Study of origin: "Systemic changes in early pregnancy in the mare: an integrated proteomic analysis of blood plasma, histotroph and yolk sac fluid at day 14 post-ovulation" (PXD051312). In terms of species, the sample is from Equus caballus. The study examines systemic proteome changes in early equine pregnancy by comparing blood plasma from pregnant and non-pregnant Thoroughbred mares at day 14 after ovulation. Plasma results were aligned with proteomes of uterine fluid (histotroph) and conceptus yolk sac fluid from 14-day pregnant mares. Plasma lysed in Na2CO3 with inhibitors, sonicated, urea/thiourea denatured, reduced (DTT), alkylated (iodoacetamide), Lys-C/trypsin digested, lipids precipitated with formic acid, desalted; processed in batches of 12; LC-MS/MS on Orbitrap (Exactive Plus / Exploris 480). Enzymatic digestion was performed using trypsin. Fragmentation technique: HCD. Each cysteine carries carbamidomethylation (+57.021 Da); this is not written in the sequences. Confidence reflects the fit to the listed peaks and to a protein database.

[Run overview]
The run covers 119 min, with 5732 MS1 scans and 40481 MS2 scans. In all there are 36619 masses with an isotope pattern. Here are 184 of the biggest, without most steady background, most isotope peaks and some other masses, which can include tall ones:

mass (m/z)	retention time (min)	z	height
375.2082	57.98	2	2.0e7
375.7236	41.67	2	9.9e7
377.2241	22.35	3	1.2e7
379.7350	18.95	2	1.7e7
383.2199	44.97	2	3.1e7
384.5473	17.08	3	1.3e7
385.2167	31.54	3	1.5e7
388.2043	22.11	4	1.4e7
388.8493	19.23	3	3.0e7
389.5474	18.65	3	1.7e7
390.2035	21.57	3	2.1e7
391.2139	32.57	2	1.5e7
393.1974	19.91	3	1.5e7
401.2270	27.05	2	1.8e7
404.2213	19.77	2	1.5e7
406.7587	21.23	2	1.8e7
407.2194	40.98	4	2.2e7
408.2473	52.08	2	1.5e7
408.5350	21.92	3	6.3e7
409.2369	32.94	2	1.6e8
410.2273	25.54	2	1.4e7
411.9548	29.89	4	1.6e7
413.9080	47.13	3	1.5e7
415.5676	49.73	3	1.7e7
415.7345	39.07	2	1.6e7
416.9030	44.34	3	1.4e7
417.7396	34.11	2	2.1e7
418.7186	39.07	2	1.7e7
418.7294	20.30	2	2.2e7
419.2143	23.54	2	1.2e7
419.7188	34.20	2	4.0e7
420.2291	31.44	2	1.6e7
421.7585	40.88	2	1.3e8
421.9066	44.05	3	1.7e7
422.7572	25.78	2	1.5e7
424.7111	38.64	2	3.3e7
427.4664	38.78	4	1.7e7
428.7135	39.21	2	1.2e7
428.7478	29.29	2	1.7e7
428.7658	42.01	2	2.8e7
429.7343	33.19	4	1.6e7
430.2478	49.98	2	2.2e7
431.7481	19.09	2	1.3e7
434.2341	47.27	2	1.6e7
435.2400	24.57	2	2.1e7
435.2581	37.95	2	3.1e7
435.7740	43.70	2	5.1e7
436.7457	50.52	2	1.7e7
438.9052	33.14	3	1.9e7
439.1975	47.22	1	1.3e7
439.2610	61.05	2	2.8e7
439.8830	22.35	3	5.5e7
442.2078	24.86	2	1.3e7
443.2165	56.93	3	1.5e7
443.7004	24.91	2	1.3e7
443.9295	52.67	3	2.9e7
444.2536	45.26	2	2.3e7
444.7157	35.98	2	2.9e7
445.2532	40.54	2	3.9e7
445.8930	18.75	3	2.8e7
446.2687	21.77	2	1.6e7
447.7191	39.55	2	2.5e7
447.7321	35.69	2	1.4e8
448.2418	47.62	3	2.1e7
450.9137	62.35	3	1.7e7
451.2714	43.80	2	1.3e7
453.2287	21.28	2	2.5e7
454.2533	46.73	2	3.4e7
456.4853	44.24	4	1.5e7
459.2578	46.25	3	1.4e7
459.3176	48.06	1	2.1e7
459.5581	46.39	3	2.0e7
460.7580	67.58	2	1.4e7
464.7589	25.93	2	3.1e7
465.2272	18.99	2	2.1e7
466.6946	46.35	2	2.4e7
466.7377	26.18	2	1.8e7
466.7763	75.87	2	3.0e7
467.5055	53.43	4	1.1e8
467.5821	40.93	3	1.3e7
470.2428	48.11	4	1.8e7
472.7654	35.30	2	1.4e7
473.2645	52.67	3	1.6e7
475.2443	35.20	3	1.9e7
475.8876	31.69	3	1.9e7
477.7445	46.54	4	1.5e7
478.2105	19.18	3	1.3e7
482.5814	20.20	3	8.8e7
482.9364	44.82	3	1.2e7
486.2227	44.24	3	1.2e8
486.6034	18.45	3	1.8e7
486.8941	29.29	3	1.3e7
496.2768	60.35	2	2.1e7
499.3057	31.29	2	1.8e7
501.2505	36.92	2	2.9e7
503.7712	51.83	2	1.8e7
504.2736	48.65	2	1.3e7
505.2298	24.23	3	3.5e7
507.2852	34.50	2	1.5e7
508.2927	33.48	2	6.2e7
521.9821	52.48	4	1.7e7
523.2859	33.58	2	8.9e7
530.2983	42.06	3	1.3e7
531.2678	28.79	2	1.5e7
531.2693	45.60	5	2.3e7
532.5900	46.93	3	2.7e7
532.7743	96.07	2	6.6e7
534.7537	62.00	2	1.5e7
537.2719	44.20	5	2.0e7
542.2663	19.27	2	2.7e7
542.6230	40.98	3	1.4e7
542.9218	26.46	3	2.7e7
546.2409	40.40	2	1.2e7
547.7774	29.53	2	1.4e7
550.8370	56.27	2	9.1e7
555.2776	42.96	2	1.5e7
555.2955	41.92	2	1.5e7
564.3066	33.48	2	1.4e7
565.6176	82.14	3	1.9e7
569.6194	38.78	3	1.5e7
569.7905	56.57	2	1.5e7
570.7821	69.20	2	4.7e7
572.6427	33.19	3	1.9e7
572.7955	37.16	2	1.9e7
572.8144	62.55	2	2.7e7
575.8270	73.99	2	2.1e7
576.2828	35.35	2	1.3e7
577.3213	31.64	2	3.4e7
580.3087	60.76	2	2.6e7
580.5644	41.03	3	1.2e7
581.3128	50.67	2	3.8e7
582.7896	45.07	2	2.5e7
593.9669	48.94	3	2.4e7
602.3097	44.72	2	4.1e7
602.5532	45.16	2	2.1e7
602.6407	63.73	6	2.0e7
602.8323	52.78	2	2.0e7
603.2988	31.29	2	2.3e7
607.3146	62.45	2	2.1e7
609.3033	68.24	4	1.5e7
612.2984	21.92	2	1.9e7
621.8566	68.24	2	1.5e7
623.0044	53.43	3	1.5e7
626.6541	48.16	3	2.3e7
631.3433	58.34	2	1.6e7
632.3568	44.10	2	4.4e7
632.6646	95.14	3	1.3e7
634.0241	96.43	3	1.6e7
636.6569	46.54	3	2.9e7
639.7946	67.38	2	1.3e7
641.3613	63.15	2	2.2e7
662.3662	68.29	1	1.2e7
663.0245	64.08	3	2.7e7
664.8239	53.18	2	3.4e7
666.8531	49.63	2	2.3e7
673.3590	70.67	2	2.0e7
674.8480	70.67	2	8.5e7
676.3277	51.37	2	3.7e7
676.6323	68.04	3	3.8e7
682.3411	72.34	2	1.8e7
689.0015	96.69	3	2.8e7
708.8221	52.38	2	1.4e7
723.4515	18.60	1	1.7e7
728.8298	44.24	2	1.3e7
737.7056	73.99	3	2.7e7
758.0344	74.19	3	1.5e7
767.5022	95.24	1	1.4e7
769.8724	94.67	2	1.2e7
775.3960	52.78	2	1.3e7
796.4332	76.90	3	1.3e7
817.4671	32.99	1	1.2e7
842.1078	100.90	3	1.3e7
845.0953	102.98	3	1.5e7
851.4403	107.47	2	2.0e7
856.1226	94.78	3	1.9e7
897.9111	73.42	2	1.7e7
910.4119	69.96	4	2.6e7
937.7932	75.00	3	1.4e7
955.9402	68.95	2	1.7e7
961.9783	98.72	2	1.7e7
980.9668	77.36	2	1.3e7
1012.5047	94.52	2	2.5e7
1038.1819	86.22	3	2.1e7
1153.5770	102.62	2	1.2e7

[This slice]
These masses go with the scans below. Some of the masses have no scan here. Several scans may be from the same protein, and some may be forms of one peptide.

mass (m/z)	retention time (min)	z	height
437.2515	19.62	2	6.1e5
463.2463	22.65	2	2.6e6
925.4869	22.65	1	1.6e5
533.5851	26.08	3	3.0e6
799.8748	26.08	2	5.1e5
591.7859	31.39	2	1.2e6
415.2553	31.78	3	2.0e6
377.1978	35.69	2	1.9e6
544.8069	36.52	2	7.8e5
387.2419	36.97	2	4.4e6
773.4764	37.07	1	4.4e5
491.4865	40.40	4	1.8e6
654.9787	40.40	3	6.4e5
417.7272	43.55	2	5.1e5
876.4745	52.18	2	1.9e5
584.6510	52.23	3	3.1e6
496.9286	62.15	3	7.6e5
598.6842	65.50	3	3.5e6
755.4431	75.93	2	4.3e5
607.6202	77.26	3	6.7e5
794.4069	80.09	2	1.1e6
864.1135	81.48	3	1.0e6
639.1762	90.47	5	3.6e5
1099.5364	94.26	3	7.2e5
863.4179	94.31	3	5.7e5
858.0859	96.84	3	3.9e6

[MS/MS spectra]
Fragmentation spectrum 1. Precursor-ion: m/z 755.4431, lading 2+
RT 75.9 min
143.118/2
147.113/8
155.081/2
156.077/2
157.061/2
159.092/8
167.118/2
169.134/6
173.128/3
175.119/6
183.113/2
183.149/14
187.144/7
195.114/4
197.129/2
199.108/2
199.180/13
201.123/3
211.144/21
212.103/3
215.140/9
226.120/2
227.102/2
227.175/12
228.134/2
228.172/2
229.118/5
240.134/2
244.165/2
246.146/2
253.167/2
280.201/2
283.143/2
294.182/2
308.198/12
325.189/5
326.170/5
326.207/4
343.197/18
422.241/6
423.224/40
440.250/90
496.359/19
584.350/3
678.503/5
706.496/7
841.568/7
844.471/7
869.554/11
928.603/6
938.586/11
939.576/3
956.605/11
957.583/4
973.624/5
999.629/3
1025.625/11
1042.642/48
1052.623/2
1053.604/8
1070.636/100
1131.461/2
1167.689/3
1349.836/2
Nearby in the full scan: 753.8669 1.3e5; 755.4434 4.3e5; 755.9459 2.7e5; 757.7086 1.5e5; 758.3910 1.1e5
Peptide call: ILIRPLYSNPPLN (confidence 0.99)
From: Aspartate aminotransferase, mitochondrial (GOT2, P08907)
Interpreted peaks: internal-PP-CO (167.118), internal-PL-CO (183.149), internal-PP (195.114), a2 (199.180), internal-PL (211.144), internal-NP (212.103), b2 (227.175), y2-H2O (228.134), y2-NH3 (229.118), y2 (246.146), internal-PPL (308.198), y3-H2O (325.189), y3-NH3 (326.170), y3 (343.197), y4-H2O (422.241), y4-NH3 (423.224), y4 (440.250), b4 (496.359), b10 2+ (584.350), a6 (678.503), b6 (706.496), a7 (841.568), b7 (869.554), a8 (928.603), b8-H2O (938.586), b8-NH3 (939.576), b8 (956.605), a9 (1042.642), b9-H2O (1052.623), b9-NH3 (1053.604), b9 (1070.636), b10 (1167.689)

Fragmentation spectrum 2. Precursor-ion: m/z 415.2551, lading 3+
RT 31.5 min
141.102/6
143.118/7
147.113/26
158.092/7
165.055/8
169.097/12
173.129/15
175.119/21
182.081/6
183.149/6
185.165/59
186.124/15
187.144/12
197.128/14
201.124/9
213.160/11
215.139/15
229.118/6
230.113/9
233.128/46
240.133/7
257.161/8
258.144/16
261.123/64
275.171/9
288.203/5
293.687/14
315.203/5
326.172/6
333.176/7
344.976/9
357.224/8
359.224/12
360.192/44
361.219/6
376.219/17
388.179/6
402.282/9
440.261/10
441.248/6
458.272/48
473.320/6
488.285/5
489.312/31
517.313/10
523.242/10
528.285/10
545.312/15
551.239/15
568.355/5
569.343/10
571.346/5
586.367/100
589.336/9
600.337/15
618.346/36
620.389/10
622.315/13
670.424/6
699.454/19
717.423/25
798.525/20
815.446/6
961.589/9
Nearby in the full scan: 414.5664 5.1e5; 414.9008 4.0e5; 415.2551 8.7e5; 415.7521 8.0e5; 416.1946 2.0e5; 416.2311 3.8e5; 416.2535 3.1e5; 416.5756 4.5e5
Peptide call: GKPYVLPSVRK (confidence 0.99)
From: Aspartate aminotransferase, mitochondrial (GOT2, P08907)
Interpreted peaks: y1 (147.113), b2-NH3 (169.097), b2 (186.124), y5 2+ (293.687), internal-PYV (360.192), y3 (402.282), internal-PSVR (440.261), internal-KPYV (488.285), y4 (489.312), a5 (517.313), b5-NH3 (528.285), b5 (545.312), y5-H2O (568.355), y5-NH3 (569.343), y5 (586.367), y6 (699.454), y7 (798.525), y8 (961.589)

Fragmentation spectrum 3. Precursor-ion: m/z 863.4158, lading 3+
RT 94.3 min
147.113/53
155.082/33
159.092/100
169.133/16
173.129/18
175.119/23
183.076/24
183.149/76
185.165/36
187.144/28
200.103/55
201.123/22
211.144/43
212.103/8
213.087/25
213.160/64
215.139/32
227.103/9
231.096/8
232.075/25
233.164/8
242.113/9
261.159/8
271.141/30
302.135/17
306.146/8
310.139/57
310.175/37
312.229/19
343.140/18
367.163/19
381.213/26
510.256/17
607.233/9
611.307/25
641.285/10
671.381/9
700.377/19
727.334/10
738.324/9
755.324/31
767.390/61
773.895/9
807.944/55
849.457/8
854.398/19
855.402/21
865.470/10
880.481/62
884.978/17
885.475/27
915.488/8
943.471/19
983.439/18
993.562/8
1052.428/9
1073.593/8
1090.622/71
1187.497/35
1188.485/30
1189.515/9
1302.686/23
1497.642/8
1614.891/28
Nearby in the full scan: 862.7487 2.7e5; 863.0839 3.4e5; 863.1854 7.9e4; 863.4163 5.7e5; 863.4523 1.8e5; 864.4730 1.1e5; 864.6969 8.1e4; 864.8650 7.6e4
Peptide call: SSWWAHVEM[Oxidation]GPPDPILGVTEAYK isolated at M+2 (confidence 0.99)
From: Aspartate aminotransferase, mitochondrial (GOT2, P08907)
Interpreted peaks: y1 (147.113), W immonium (159.092), internal-TEA (302.135), internal-PPD (310.139), y2 (310.175), b3-H2O (343.140), internal-GPPD (367.163), y3 (381.213), y4 (510.256), y5 (611.307), y13 2+ (700.377), a6 (727.334), b6 (755.324), y7 (767.390), b7 (854.398), b7 iso1 (855.402), y8 (880.481), b8 (983.439), y9 (993.562), y10-NH3 (1073.593), y10 (1090.622), b10 (1187.497), y12 (1302.686)

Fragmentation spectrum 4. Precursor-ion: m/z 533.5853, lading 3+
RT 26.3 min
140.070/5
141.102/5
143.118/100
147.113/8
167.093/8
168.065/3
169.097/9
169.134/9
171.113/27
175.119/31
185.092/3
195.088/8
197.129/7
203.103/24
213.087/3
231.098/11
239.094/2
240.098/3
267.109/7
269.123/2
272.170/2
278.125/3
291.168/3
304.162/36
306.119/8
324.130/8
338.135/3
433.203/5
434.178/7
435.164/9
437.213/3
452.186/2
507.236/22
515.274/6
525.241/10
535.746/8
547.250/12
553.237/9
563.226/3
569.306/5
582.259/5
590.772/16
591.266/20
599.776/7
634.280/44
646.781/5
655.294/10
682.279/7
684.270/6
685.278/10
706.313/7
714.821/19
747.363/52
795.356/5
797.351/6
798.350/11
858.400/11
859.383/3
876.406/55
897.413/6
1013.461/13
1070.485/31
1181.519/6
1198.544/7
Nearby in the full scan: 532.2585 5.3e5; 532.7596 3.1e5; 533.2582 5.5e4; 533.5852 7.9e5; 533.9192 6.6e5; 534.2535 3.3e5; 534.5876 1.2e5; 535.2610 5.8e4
Peptide call: AVTEQGHELSNEER (confidence 0.99)
From: Tyrosine 3-monooxygenase/tryptophan 5-monooxygenase activation protein beta (YWHAB, A0A9L0RLM0)
Interpreted peaks: a2 (143.118), internal-GH-CO (167.093), b2 (171.113), y1 (175.119), internal-GH (195.088), internal-TE-CO (203.103), internal-TE-H2O (213.087), internal-TE (231.098), internal-HE (267.109), y2 (304.162), internal-GHE-H2O (306.119), internal-GHE (324.130), y3 (433.203), internal-GHEL (437.213), internal-EQGH (452.186), y8 2+ (507.236), y9 2+ (535.746), y4 (547.250), y10-H2O 2+ (590.772), y10-NH3 2+ (591.266), y10 2+ (599.776), y5 (634.280), y11-H2O 2+ (655.294), b7-NH3 (706.313), y12 2+ (714.821), y6 (747.363), y7-H2O (858.400), y7-NH3 (859.383), y7 (876.406), y8 (1013.461), y9 (1070.485), y10-NH3 (1181.519), y10 (1198.544)

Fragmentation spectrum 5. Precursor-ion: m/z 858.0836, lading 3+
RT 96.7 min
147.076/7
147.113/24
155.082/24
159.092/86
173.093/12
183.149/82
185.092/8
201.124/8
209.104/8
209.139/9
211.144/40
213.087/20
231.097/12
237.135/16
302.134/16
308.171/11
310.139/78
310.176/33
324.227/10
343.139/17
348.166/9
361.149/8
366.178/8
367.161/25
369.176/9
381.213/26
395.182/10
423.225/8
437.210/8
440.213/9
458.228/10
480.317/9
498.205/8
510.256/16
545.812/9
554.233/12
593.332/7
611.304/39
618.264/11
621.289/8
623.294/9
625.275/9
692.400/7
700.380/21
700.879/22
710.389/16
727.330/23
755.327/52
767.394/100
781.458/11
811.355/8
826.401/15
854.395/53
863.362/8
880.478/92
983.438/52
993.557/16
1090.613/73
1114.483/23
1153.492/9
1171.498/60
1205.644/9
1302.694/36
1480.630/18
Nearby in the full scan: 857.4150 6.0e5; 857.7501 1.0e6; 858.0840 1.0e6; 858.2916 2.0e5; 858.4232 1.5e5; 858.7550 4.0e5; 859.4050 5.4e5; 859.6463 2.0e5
Peptide call: SSWWAHVEMGPPDPILGVTEAYK isolated at M+2 (confidence 0.99)
From: Aspartate aminotransferase, mitochondrial (GOT2, P08907)
Interpreted peaks: a2 (147.076), y1 (147.113), internal-GP (155.082), W immonium (159.092), internal-PI-CO (183.149), internal-PD-CO (185.092), internal-VT (201.124), internal-AH (209.104), internal-HV-CO (209.139), internal-PI (211.144), internal-PD (213.087), internal-TE (231.097), internal-HV (237.135), internal-TEA (302.134), internal-AHV (308.171), internal-PPD (310.139), y2 (310.176), internal-PIL (324.227), b3-H2O (343.139), internal-HVE-H2O (348.166), b3 (361.149), internal-HVE (366.178), internal-GPPD (367.161), y3 (381.213), internal-WAH (395.182), internal-PDPI (423.225), internal-PILGV (480.317), y4 (510.256), y10 2+ (545.812), internal-PDPILG (593.332), y5 (611.304), b5 (618.264), y13 2+ (700.380), y13 2+ iso1 (700.879), a6 (727.330), b6 (755.327), y7 (767.394), a7 (826.401), b7 (854.395), y8 (880.478), b8 (983.438), y9 (993.557), y10 (1090.613), b9 (1114.483), b10-H2O (1153.492), b10 (1171.498), y11 (1205.644), y12 (1302.694), b13 (1480.630)

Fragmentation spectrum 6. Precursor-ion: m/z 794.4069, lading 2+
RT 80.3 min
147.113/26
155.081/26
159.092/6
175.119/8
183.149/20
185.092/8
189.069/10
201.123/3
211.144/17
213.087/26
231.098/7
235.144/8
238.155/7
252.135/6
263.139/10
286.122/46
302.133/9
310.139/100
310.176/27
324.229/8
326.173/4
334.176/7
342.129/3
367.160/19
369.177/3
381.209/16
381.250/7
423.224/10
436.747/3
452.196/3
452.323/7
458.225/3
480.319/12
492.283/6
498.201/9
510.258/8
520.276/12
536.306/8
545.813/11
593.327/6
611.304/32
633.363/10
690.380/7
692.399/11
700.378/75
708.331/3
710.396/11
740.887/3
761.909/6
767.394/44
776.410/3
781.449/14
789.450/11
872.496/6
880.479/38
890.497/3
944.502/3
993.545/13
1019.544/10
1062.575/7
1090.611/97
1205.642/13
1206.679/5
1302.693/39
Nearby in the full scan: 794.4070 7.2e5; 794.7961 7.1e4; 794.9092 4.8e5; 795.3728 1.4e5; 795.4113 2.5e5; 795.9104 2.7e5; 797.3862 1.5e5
Peptide call: MGPPDPILGVTEAYK (confidence 0.99)
From: Aspartate aminotransferase, mitochondrial (GOT2, P08907)
Interpreted peaks: y1 (147.113), internal-GP (155.081), internal-PI-CO (183.149), internal-PD-CO (185.092), b2 (189.069), internal-VT (201.123), internal-PI (211.144), internal-PD (213.087), internal-TE (231.098), internal-GPP (252.135), b3 (286.122), internal-TEA (302.133), internal-PPD (310.139), y2 (310.176), internal-PIL (324.229), internal-DPI (326.173), internal-GPPD (367.160), y3 (381.209), internal-PILG (381.250), internal-PDPI (423.224), internal-PILGV (480.319), b5 (498.201), y4 (510.258), internal-PPDPI (520.276), internal-PDPIL (536.306), y10 2+ (545.813), internal-PDPILG (593.327), y5 (611.304), internal-PPDPIL (633.363), y13 2+ (700.378), b7 (708.331), y7 (767.394), y8 (880.479), y10 (1090.611), y11 (1205.642), y12 (1302.693)

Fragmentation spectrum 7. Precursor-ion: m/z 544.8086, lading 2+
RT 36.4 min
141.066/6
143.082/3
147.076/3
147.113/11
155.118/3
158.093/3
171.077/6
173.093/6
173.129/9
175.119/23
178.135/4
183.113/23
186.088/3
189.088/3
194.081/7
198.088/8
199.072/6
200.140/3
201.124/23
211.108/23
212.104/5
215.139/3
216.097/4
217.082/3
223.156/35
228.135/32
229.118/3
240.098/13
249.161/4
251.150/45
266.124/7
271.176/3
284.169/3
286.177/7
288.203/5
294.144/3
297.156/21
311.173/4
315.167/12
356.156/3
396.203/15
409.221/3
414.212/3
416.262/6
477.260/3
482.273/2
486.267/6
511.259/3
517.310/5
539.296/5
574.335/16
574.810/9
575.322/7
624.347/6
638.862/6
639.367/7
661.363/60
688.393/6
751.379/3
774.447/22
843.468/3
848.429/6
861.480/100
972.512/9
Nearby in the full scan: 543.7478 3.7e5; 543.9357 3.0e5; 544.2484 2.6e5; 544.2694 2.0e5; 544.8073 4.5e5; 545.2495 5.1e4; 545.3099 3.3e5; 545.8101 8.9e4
Peptide call: VQSISGTGALR (confidence 0.99)
From: Aspartate aminotransferase, mitochondrial (GOT2, P08907)
Interpreted peaks: y1-NH3 (158.093), internal-SI-CO (173.129), y1 (175.119), internal-SI-H2O (183.113), internal-QS-H2O (198.088), a2 (200.140), internal-SI (201.124), b2-NH3 (211.108), internal-QS (216.097), b2 (228.135), y2-NH3 (271.176), y2 (288.203), b3-H2O (297.156), b3 (315.167), y4 (416.262), y10-H2O 2+ (486.267), y5 (517.310), y6 (574.335), y7 (661.363), y8 (774.447), y9-H2O (843.468), y9 (861.480), y10-NH3 (972.512)

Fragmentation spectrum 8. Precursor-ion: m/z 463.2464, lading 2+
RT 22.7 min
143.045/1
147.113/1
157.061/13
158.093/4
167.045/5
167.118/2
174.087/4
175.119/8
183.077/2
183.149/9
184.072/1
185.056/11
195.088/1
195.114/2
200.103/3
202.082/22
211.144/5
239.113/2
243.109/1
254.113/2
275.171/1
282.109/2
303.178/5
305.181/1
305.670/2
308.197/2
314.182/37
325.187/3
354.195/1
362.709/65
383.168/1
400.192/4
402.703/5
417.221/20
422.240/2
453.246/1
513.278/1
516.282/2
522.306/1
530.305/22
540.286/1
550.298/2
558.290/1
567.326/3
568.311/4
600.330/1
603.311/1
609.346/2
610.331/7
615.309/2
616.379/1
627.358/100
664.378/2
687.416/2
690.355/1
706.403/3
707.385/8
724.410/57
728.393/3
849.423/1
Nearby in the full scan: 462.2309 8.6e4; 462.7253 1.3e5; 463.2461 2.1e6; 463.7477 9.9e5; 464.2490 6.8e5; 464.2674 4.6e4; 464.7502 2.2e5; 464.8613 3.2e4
Peptide call: SNPPLNGAR (confidence 0.99)
From: Aspartate aminotransferase, mitochondrial (GOT2, P08907)
Interpreted peaks: y1-NH3 (158.093), internal-PP-CO (167.118), a2 (174.087), y1 (175.119), internal-PL-CO (183.149), b2-H2O (184.072), b2-NH3 (185.056), internal-PP (195.114), b2 (202.082), internal-PL (211.144), internal-NGA (243.109), b3-NH3 (282.109), y3 (303.178), y6-NH3 2+ (305.670), internal-PPL (308.197), y6 2+ (314.182), internal-PLN (325.187), y7-NH3 2+ (354.195), y7 2+ (362.709), y4-NH3 (400.192), y4 (417.221), internal-NPPL (422.240), internal-PLNGA (453.246), y5-NH3 (513.278), y5 (530.305), internal-PPLNGA (550.298), y6-NH3 (610.331), y6 (627.358), y7-NH3 (707.385), y7 (724.410)

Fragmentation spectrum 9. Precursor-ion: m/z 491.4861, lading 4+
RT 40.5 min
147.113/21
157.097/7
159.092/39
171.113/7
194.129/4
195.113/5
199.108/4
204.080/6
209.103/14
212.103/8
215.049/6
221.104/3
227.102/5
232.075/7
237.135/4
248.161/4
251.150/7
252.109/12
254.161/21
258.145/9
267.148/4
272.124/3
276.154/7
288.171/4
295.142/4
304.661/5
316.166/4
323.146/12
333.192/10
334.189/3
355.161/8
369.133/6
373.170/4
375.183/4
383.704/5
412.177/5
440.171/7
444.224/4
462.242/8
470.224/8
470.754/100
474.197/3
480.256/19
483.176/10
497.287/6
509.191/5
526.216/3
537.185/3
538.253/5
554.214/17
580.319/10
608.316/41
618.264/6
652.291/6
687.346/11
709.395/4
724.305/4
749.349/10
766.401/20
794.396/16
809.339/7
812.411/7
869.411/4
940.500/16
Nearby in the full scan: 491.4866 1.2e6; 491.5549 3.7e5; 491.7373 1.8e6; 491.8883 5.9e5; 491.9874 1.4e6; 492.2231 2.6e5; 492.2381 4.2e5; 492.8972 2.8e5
Peptide call: ACAHNPTGVDPRPEQWK (confidence 0.99)
From: Aspartate aminotransferase, mitochondrial (GOT2, P08907)
Interpreted peaks: y1 (147.113), internal-GV (157.097), W immonium (159.092), internal-PT-CO (171.113), internal-PT (199.108), a2 (204.080), internal-AH (209.103), internal-NP (212.103), internal-PE (227.102), b2 (232.075), internal-HN (252.109), internal-PR (254.161), internal-TGV (258.145), internal-GVD (272.124), y2-NH3 (316.166), internal-AHN (323.146), y2 (333.192), internal-PEQ (355.161), internal-CAH (369.133), internal-TGVD (373.170), a4 (412.177), b4 (440.171), y3-NH3 (444.224), y7-NH3 2+ (462.242), internal-PTGVD (470.224), y7 2+ (470.754), internal-PRPE (480.256), internal-CAHN (483.176), a5 (526.216), b5-NH3 (537.185), b5 (554.214), internal-PRPEQ (608.316), y5 (687.346), internal-PRPEQW (794.396), b8 (809.339), y7 (940.500)

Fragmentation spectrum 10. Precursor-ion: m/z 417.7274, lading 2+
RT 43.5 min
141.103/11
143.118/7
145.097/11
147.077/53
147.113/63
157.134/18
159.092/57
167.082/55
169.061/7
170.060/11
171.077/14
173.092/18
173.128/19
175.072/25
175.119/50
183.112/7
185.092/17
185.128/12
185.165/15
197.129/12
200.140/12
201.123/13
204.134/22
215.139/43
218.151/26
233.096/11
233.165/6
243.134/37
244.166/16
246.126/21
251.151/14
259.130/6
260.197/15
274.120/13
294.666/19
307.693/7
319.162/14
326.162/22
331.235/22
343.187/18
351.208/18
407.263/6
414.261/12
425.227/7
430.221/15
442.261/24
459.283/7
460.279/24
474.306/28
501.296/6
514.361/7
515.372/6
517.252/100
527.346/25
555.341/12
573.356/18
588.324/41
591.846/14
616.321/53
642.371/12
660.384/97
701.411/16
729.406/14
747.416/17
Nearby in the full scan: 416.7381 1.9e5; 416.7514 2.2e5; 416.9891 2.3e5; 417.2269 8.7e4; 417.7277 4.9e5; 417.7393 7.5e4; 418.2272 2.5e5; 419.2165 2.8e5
Peptide call: SSWRVIS (confidence 0.99)
From: Tyrosine 3-monooxygenase/tryptophan 5-monooxygenase activation protein beta (YWHAB, A0A9L0RLM0)
Interpreted peaks: a2 (147.077), W immonium (159.092), b2 (175.072), y2-H2O (201.123), b4 2+ (259.130), internal-SWR (430.221), y4 (474.306), b4 (517.252), internal-WRVI (555.341), a5 (588.324), b5 (616.321), y5-H2O (642.371), y5 (660.384), a6 (701.411), b6 (729.406), y6 (747.416)

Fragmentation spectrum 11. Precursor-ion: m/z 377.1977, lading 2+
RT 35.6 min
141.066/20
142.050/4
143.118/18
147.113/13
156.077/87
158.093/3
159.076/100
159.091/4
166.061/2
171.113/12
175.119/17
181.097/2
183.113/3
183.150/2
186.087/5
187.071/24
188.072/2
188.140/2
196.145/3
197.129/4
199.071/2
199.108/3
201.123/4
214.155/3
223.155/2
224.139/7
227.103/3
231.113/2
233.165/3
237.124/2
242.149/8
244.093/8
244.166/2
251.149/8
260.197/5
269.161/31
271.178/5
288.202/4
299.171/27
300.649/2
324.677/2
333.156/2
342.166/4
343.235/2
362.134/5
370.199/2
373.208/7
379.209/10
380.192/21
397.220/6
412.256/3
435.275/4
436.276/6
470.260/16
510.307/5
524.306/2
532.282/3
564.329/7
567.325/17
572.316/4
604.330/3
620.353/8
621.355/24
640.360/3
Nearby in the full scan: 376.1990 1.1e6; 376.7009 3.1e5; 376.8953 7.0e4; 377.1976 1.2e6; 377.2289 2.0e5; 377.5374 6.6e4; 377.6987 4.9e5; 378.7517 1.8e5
Peptide call: DAGLQLH (confidence 0.98)
From: Aspartate aminotransferase, mitochondrial (GOT2, P08907)
Interpreted peaks: internal-GL-CO (143.118), y1 (156.077), a2 (159.076), internal-GL (171.113), b2 (187.071), internal-LQ-CO (214.155), internal-LQ (242.149), b3 (244.093), y2-H2O (251.149), y2 (269.161), internal-GLQ (299.171), y3-H2O (379.209), y3-NH3 (380.192), y3 (397.220), internal-GLQL (412.256), y4 (510.307), y5 (567.325)

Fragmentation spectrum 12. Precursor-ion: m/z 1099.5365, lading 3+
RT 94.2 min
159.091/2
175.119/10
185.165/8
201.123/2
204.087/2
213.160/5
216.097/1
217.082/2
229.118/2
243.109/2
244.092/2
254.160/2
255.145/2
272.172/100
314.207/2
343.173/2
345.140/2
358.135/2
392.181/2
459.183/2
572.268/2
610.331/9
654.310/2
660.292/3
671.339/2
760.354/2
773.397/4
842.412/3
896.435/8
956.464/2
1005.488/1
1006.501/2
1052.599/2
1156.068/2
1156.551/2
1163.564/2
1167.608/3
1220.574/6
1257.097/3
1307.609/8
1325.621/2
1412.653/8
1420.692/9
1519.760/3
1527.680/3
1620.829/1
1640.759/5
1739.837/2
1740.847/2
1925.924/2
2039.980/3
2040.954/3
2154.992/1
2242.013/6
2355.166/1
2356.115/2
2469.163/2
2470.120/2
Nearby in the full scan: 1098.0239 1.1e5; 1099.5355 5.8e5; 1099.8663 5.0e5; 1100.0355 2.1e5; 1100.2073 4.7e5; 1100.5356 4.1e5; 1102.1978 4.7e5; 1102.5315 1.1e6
Peptide call: LVTDQNISDNWVIDSGAVSDWNVGRAPDPR (confidence 0.90)
From: Low molecular weight phosphotyrosine protein phosphatase (ACP1, A0A9L0RIJ8)
Interpreted peaks: W immonium (159.091), y1 (175.119), a2 (185.165), internal-VT (201.123), b2 (213.160), internal-SGA (216.097), internal-TD (217.082), internal-ID (229.118), internal-QN (243.109), internal-DQ (244.092), y2-H2O (254.160), y2-NH3 (255.145), y2 (272.172), b3 (314.207), internal-TDQ (345.140), internal-DQN (358.135), internal-TDQN (459.183), b6-NH3 (654.310), b6 (671.339), y16 2+ (842.412), y18 2+ (956.464), y21 2+ (1156.068), y10 (1167.608), y23 2+ (1257.097), b16-H2O (1739.837), b16-H2O iso1 (1740.847)

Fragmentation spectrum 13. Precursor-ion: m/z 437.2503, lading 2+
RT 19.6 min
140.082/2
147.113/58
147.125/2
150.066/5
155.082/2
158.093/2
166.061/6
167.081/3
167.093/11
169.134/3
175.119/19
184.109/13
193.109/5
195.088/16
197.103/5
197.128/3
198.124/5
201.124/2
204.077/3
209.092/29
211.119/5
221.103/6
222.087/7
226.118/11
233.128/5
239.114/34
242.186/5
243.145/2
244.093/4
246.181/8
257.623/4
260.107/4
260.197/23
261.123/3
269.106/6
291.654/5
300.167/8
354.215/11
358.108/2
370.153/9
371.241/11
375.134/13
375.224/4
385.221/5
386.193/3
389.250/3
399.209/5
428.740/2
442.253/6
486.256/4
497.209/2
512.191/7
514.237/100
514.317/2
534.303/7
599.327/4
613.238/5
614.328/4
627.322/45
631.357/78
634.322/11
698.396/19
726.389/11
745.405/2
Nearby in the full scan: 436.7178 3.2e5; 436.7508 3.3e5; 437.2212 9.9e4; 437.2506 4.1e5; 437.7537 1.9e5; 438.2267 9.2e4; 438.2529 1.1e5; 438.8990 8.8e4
Peptide call: NKPYPVR (confidence 0.65)
From: Lectin, mannose binding 1 (LMAN1, F6WCE5), if the peptide is right
Interpreted peaks: y1-NH3 (158.093), y1 (175.119), b2-NH3 (226.118), b2 (243.145), b5-H2O 2+ (291.654), y3-NH3 (354.215), y3 (371.241), parent-NH3 2+ (428.740), y4 (534.303), y5-NH3 (614.328), y5 (631.357)

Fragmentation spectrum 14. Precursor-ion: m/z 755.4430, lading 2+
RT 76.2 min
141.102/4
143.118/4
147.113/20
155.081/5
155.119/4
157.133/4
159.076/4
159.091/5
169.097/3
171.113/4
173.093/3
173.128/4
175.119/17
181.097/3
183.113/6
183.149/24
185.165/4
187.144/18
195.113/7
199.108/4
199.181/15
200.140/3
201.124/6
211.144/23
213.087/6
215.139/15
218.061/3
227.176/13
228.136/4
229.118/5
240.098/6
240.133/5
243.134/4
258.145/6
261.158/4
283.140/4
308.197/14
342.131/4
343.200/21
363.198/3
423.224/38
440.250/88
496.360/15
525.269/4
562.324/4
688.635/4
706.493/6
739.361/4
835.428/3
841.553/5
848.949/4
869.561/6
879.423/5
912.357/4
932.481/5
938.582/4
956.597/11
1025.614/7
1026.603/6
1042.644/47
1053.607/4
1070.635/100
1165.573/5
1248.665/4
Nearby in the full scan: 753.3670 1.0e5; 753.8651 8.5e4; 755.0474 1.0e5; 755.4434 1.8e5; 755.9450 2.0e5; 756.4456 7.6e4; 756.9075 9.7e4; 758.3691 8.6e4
The same precursor as scan 1 and at about the same time. The peaks in common include scan 1's b2, b4, b6, b7, b8, b9, y3 and y4.
Peptide call: ILIRPLYSNPPLN (confidence 0.99)
From: Aspartate aminotransferase, mitochondrial (GOT2, P08907)
Interpreted peaks: internal-PL-CO (183.149), internal-PP (195.113), a2 (199.181), internal-PL (211.144), b2 (227.176), y2-H2O (228.136), y2-NH3 (229.118), internal-PPL (308.197), y3 (343.200), y4-NH3 (423.224), y4 (440.250), b4 (496.360), b6 (706.493), b7 (869.561), b8-H2O (938.582), b8 (956.597), a9 (1042.644), b9-NH3 (1053.607), b9 (1070.635)

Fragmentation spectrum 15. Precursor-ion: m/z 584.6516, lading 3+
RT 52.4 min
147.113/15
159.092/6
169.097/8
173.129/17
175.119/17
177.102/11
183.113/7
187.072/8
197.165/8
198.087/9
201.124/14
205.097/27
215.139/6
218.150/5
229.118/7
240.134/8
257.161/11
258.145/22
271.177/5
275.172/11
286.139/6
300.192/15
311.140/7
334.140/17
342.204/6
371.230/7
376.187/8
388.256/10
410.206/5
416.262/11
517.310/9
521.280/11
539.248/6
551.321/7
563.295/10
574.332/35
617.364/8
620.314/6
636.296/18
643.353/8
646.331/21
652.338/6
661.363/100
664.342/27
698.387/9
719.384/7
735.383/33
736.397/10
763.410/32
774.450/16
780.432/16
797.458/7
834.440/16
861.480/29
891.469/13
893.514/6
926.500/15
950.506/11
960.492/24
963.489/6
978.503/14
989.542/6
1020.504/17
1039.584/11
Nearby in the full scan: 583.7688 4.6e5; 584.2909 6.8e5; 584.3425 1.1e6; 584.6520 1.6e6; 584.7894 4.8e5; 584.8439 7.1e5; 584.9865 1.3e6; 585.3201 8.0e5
Relative to scan 7, the neutral mass is about 663.33 Da heavier. Shared peaks include scan 7's y1, y4, y5, y6, y7, y8 and y9. Moved by the same mass: scan 7's b2 to 891.469 (b8 here), b3 to 978.503 (b9 here).
Peptide call: SGRYVTVQSISGTGALR (confidence 0.99)
From: Aspartate aminotransferase, mitochondrial (GOT2, P08907)
Interpreted peaks: internal-VT-CO (173.129), y1 (175.119), internal-VT-H2O (183.113), internal-VT (201.124), internal-ISG-H2O (240.134), internal-ISG (258.145), y2-NH3 (271.177), internal-VTV (300.192), y4 (416.262), y5 (517.310), b5 (563.295), y6 (574.332), y7-H2O (643.353), b6-H2O (646.331), y7 (661.363), b6 (664.342), b7 (763.410), y8 (774.450), y9 (861.480), b8 (891.469), a9 (950.506), b9-H2O (960.492), b9 (978.503), y10 (989.542)
Another precursor seems to contribute: KLEVFYIQK/2 at m/z 584.34, with y1 (147.113), y2 (275.172), b3 (371.230), y3 (388.256), y4 (551.321), b5 (617.364), y5 (698.387), b6 (780.432), y6 (797.458), b7 (893.514), y7 (926.500), y8 (1039.584)

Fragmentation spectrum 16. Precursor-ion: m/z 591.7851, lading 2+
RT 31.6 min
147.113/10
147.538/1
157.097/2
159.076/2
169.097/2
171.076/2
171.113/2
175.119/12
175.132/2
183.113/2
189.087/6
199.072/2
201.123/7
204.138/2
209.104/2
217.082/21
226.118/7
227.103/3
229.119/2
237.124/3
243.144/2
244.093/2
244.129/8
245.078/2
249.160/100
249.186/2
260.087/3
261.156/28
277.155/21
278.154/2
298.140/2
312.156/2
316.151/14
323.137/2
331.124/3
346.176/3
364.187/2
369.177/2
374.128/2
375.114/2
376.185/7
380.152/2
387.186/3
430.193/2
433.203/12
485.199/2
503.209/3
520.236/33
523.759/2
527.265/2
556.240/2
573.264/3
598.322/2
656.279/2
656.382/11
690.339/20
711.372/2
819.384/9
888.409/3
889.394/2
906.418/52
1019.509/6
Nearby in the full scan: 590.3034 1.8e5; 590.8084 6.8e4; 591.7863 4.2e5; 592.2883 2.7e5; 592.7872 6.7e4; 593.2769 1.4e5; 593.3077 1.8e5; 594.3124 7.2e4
Peptide call: YLSEVASGDNK (confidence 0.99)
From: Tyrosine 3-monooxygenase/tryptophan 5-monooxygenase activation protein beta (YWHAB, A0A9L0RLM0)
Interpreted peaks: y1 (147.113), internal-AS (159.076), internal-VA (171.113), internal-LS-H2O (183.113), internal-SE-CO (189.087), internal-SE-H2O (199.072), internal-LS (201.123), internal-SE (217.082), internal-EV (229.119), y2-H2O (243.144), y2-NH3 (244.129), a2 (249.160), internal-SGD (260.087), y2 (261.156), b2 (277.155), internal-SEV-H2O (298.140), internal-SEV (316.151), internal-ASGD (331.124), b3-H2O (346.176), b3 (364.187), internal-SGDN (374.128), y3 (376.185), internal-SEVA (387.186), y4 (433.203), y5-NH3 (503.209), y5 (520.236), y6-H2O (573.264), y7 (690.339), y8 (819.384), y9-H2O (888.409), y9-NH3 (889.394), y9 (906.418), y10 (1019.509)

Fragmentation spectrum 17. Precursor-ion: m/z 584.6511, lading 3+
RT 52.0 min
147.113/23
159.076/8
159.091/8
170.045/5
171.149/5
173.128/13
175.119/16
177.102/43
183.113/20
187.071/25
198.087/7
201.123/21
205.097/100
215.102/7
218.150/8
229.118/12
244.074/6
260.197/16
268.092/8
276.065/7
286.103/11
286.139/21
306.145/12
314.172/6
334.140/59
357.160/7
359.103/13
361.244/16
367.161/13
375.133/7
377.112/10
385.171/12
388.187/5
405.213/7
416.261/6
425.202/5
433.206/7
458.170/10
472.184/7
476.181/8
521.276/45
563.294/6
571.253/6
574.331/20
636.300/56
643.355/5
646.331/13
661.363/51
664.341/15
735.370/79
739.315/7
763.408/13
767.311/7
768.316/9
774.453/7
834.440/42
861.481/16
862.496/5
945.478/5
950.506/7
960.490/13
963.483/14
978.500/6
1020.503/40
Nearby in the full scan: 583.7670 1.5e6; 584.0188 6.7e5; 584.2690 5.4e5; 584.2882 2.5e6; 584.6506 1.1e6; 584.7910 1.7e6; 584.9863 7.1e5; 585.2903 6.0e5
The same precursor as scan 15 and at about the same time. Shared peaks include scan 15's b7, b9, y1, y4, y6, y7, y8 and y9.
Peptide call: SGRYVTVQSISGTGALR (confidence 0.99)
From: Aspartate aminotransferase, mitochondrial (GOT2, P08907)
Interpreted peaks: y1 (175.119), y4 (416.261), b5 (563.294), y6 (574.331), y7-H2O (643.355), b6-H2O (646.331), y7 (661.363), b6 (664.341), b7 (763.408), y8 (774.453), y9 (861.481), a9 (950.506), b9-H2O (960.490), b9 (978.500)

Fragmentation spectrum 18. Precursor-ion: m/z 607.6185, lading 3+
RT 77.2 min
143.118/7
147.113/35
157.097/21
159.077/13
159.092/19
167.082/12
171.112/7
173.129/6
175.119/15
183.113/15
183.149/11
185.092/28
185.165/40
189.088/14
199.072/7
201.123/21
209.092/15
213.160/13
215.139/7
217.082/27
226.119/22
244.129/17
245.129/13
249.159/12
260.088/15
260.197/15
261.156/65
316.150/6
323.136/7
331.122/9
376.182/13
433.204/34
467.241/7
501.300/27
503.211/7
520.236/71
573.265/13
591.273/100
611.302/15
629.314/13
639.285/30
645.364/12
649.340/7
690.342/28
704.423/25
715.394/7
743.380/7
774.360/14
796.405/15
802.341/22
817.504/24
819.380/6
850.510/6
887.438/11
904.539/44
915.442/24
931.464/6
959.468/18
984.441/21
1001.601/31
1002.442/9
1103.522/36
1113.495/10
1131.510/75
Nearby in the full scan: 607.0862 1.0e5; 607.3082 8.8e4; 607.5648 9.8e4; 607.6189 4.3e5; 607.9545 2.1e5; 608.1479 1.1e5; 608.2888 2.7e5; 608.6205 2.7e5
Against scan 16, the neutral mass is about 638.28 Da heavier. Recurring here: that scan's y1, y2, y3, y4, y5, y7 and y8. Moved by the same mass: scan 16's b2 to 915.442 (b7 here).
Peptide call: GDYFRYLSEVASGDNK (confidence 0.99)
From: Tyrosine 3-monooxygenase/tryptophan 5-monooxygenase activation protein beta (YWHAB, A0A9L0RLM0)
Interpreted peaks: internal-VA-CO (143.118), y1 (147.113), internal-AS (159.077), internal-VA (171.112), internal-LS-CO (173.129), internal-LS-H2O (183.113), internal-SE-CO (189.088), internal-SE-H2O (199.072), internal-LS (201.123), internal-SE (217.082), y2-NH3 (244.129), internal-SGD (260.088), y2 (261.156), internal-SEV (316.150), internal-ASGD (331.122), y3 (376.182), y4 (433.204), internal-YFR (467.241), y5-NH3 (503.211), y5 (520.236), y6-H2O (573.265), y6 (591.273), b5 (639.285), y7 (690.342), y8 (819.380), a7 (887.438), b7 (915.442), a9 (1103.522), b9-H2O (1113.495), b9 (1131.510)

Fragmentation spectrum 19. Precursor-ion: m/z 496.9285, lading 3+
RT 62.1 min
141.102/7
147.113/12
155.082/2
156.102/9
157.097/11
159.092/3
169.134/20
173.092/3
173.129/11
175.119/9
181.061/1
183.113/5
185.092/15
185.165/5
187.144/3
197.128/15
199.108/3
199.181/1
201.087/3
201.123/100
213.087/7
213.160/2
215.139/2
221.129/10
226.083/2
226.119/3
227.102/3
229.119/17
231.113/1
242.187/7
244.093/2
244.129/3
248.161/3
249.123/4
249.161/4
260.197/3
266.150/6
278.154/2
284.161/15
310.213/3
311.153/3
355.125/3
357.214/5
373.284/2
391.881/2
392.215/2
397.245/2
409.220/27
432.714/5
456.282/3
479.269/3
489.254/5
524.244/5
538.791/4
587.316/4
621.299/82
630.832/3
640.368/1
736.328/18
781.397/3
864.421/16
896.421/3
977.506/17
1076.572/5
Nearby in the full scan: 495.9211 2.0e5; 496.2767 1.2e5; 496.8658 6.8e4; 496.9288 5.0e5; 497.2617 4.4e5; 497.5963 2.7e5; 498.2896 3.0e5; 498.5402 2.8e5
Peptide call: DISPVLKDPDSFR (confidence 0.99)
From: Adenine phosphoribosyltransferase (APRT, F6RHD5)
Interpreted peaks: internal-SP-CO (157.097), internal-PV-CO (169.134), y1 (175.119), internal-SP (185.092), internal-VL-CO (185.165), internal-PV (197.128), a2 (201.123), internal-DP (213.087), internal-VL (213.160), b2 (229.119), internal-LK (242.187), internal-KD (244.129), internal-SPV-H2O (266.150), internal-SPV (284.161), internal-PVL (310.213), y5 2+ (311.153), internal-LKD (357.214), y10 3+ (391.881), internal-ISPV (397.245), y3 (409.220), y7 2+ (432.714), internal-VLKD (456.282), y8 2+ (489.254), y4 (524.244), y9 2+ (538.791), y10 2+ (587.316), y5 (621.299), y11 2+ (630.832), y6 (736.328), y7 (864.421), y8 (977.506), y9 (1076.572)

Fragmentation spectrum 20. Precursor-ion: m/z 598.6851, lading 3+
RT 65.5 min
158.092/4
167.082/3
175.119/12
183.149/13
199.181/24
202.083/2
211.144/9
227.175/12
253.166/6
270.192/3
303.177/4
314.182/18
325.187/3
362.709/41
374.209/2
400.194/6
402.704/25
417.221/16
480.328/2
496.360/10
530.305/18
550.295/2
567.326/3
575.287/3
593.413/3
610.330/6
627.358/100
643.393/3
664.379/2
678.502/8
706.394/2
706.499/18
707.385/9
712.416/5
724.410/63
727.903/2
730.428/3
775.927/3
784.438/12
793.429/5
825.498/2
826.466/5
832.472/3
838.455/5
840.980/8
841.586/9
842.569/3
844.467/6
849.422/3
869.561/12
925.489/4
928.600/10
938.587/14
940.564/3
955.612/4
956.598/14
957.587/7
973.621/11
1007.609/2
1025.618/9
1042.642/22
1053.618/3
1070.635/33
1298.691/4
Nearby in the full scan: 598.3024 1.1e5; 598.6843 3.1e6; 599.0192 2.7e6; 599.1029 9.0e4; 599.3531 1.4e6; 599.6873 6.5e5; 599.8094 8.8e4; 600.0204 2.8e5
Compared with scan 1, this peptide measures about 284.16 Da heavier. The peaks in common include that scan's b2, b4, b6, b7, b8 and b9. Shifted by that mass: scan 1's y2 to 530.305 (y5 here), y3 to 627.358 (y6 here), y4 to 724.410 (y7 here).
Peptide call: ILIRPLYSNPPLNGAR (confidence 0.99)
From: Aspartate aminotransferase, mitochondrial (GOT2, P08907)
Interpreted peaks: y1-NH3 (158.092), y1 (175.119), internal-PL-CO (183.149), a2 (199.181), internal-SN (202.083), internal-PL (211.144), b2 (227.175), internal-IR (270.192), y3 (303.177), y6 2+ (314.182), internal-PLN (325.187), y7 2+ (362.709), internal-PLY (374.209), y4-NH3 (400.194), y4 (417.221), internal-LIRP (480.328), b4 (496.360), y5 (530.305), internal-PPLNGA (550.295), internal-PLYSN (575.287), b5 (593.413), y6-NH3 (610.330), y6 (627.358), a6 (678.502), b6 (706.499), y7-NH3 (707.385), y7 (724.410), y13 2+ (727.903), y14-NH3 2+ (775.927), y14 2+ (784.438), y15-NH3 2+ (832.472), y8 (838.455), y15 2+ (840.980), b7 (869.561), y9 (925.489), a8 (928.600), b8-H2O (938.587), b8 (956.598), a9 (1042.642), b9-NH3 (1053.618), b9 (1070.635), y12 (1298.691)

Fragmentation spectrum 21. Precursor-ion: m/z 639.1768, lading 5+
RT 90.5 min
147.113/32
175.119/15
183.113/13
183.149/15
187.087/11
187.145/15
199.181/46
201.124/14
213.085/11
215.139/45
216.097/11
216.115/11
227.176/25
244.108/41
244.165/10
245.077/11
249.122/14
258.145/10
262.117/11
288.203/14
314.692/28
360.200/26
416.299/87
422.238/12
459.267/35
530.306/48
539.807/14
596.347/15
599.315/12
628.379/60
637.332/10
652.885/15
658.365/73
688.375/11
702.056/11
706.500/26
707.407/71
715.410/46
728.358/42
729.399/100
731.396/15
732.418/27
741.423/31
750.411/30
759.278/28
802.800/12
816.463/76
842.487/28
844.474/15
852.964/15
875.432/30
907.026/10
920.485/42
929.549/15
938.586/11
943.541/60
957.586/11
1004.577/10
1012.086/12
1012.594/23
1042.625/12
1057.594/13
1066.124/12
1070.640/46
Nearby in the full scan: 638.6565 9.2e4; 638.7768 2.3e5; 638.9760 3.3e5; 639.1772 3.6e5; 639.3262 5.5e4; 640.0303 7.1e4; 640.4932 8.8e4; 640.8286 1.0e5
Peptide call: ILIRPLYSNPPLNGARIASTILTSPDLRK isolated at M+2 (confidence 0.90)
From: Aspartate aminotransferase, mitochondrial (GOT2, P08907)
Interpreted peaks: y1 (147.113), a2 (199.181), b2 (227.176), b5-H2O 2+ (288.203), y5 2+ (314.692), y3 (416.299), internal-NPPL (422.238), internal-RPLY (530.306), y5 (628.379), b6 (706.500), y20 3+ (707.407), y6 (715.410), y7 (816.463), y17 2+ (907.026), y8 (929.549), b8-H2O (938.586), y19 2+ (1012.086), y19 2+ iso1 (1012.594), y9 (1042.625), b9 (1070.640)

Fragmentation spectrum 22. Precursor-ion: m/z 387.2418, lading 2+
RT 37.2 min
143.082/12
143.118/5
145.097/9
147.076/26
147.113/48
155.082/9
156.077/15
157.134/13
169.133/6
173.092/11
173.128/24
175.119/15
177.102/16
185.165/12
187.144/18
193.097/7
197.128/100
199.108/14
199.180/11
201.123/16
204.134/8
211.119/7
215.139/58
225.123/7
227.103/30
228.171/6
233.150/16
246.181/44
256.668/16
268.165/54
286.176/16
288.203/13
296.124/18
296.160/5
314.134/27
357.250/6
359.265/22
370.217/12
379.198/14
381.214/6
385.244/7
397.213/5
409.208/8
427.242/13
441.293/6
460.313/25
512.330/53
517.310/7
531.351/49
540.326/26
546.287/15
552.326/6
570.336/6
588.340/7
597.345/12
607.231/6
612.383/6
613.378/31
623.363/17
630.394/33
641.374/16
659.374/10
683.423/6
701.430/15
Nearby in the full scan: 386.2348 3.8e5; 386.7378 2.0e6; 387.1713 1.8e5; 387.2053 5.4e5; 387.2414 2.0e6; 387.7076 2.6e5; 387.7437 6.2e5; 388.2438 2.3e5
Peptide call: EIATLVK (confidence 0.99)
From: Aspartate aminotransferase, mitochondrial (GOT2, P08907)
Interpreted peaks: y1 (147.113), a2 (215.139), b2-H2O (225.123), y2-H2O (228.171), y2 (246.181), a3 (286.176), b3-H2O (296.160), y3 (359.265), internal-ATLV (385.244), b4-H2O (397.213), y4 (460.313), y5 (531.351)

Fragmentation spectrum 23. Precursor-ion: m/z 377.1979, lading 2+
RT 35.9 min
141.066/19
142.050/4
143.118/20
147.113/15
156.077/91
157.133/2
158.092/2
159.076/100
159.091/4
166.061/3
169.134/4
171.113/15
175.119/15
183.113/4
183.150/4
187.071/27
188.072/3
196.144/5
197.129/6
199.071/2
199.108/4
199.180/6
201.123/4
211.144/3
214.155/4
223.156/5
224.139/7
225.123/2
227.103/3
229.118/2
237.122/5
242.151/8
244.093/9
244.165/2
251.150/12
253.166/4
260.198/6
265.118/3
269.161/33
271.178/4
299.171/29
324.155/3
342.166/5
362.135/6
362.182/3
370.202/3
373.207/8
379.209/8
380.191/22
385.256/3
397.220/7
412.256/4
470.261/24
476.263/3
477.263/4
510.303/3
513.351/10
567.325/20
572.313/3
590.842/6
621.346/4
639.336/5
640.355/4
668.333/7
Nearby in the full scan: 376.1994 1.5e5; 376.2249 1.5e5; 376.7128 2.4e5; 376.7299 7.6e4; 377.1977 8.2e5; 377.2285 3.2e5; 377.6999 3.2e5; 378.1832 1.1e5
The same precursor as scan 11 and at about the same time. Recurring here: that scan's b2, b3, y1, y2, y3, y4 and y5.
Peptide call: DAGLQLH (confidence 0.98)
From: Aspartate aminotransferase, mitochondrial (GOT2, P08907)
Interpreted peaks: internal-GL-CO (143.118), y1 (156.077), a2 (159.076), internal-GL (171.113), b2 (187.071), internal-LQ-CO (214.155), internal-LQ (242.151), b3 (244.093), y2-H2O (251.150), y2 (269.161), internal-GLQ (299.171), y3-H2O (379.209), y3-NH3 (380.191), y3 (397.220), internal-GLQL (412.256), y4 (510.303), y5 (567.325)

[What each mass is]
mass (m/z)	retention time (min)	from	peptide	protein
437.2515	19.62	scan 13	NKPYPVR (uncertain)	LMAN1, if the peptide is right
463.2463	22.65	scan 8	SNPPLNGAR	GOT2
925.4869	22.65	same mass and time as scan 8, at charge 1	SNPPLNGAR	GOT2
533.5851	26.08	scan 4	AVTEQGHELSNEER	YWHAB
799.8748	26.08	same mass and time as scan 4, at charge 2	AVTEQGHELSNEER	YWHAB
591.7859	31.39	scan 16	YLSEVASGDNK	YWHAB
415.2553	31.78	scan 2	GKPYVLPSVRK	GOT2
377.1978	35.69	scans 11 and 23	DAGLQLH	GOT2
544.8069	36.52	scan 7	VQSISGTGALR	GOT2
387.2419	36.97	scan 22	EIATLVK	GOT2
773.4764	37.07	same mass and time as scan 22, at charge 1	EIATLVK	GOT2
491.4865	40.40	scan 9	ACAHNPTGVDPRPEQWK	GOT2
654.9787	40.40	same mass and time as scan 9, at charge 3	ACAHNPTGVDPRPEQWK	GOT2
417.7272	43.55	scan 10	SSWRVIS	YWHAB
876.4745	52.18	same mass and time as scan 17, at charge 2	SGRYVTVQSISGTGALR	GOT2
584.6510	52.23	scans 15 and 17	SGRYVTVQSISGTGALR	GOT2
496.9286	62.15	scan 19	DISPVLKDPDSFR	APRT
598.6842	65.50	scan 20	ILIRPLYSNPPLNGAR	GOT2
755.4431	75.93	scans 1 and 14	ILIRPLYSNPPLN	GOT2
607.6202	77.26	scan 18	GDYFRYLSEVASGDNK	YWHAB
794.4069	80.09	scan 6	MGPPDPILGVTEAYK	GOT2
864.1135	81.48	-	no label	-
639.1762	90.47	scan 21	ILIRPLYSNPPLNGARIASTILTSPDLRK isolated at M+2	GOT2
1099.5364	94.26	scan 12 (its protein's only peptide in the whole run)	LVTDQNISDNWVIDSGAVSDWNVGRAPDPR	ACP1 (rests on one peptide)
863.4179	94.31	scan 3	SSWWAHVEM[Oxidation]GPPDPILGVTEAYK isolated at M+2	GOT2
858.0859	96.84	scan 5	SSWWAHVEMGPPDPILGVTEAYK isolated at M+2	GOT2

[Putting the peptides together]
- Scans 1, 2, 3, 5, 6, 7, 8, 9, 11, 14, 15, 17, 20, 21, 22 and 23: 12 peptides of Aspartate aminotransferase, mitochondrial (GOT2, P08907). These scans cover residues 1-23, 43-53, 94-110, 142-148, 182-205 and 281-309 of its 401 residues.
- Scans 4, 10, 16 and 18: 4 peptides of Tyrosine 3-monooxygenase/tryptophan 5-monooxygenase activation protein beta (YWHAB, A0A9L0RLM0). These scans cover residues 30-43, 59-65 and 125-140 of its 251 residues.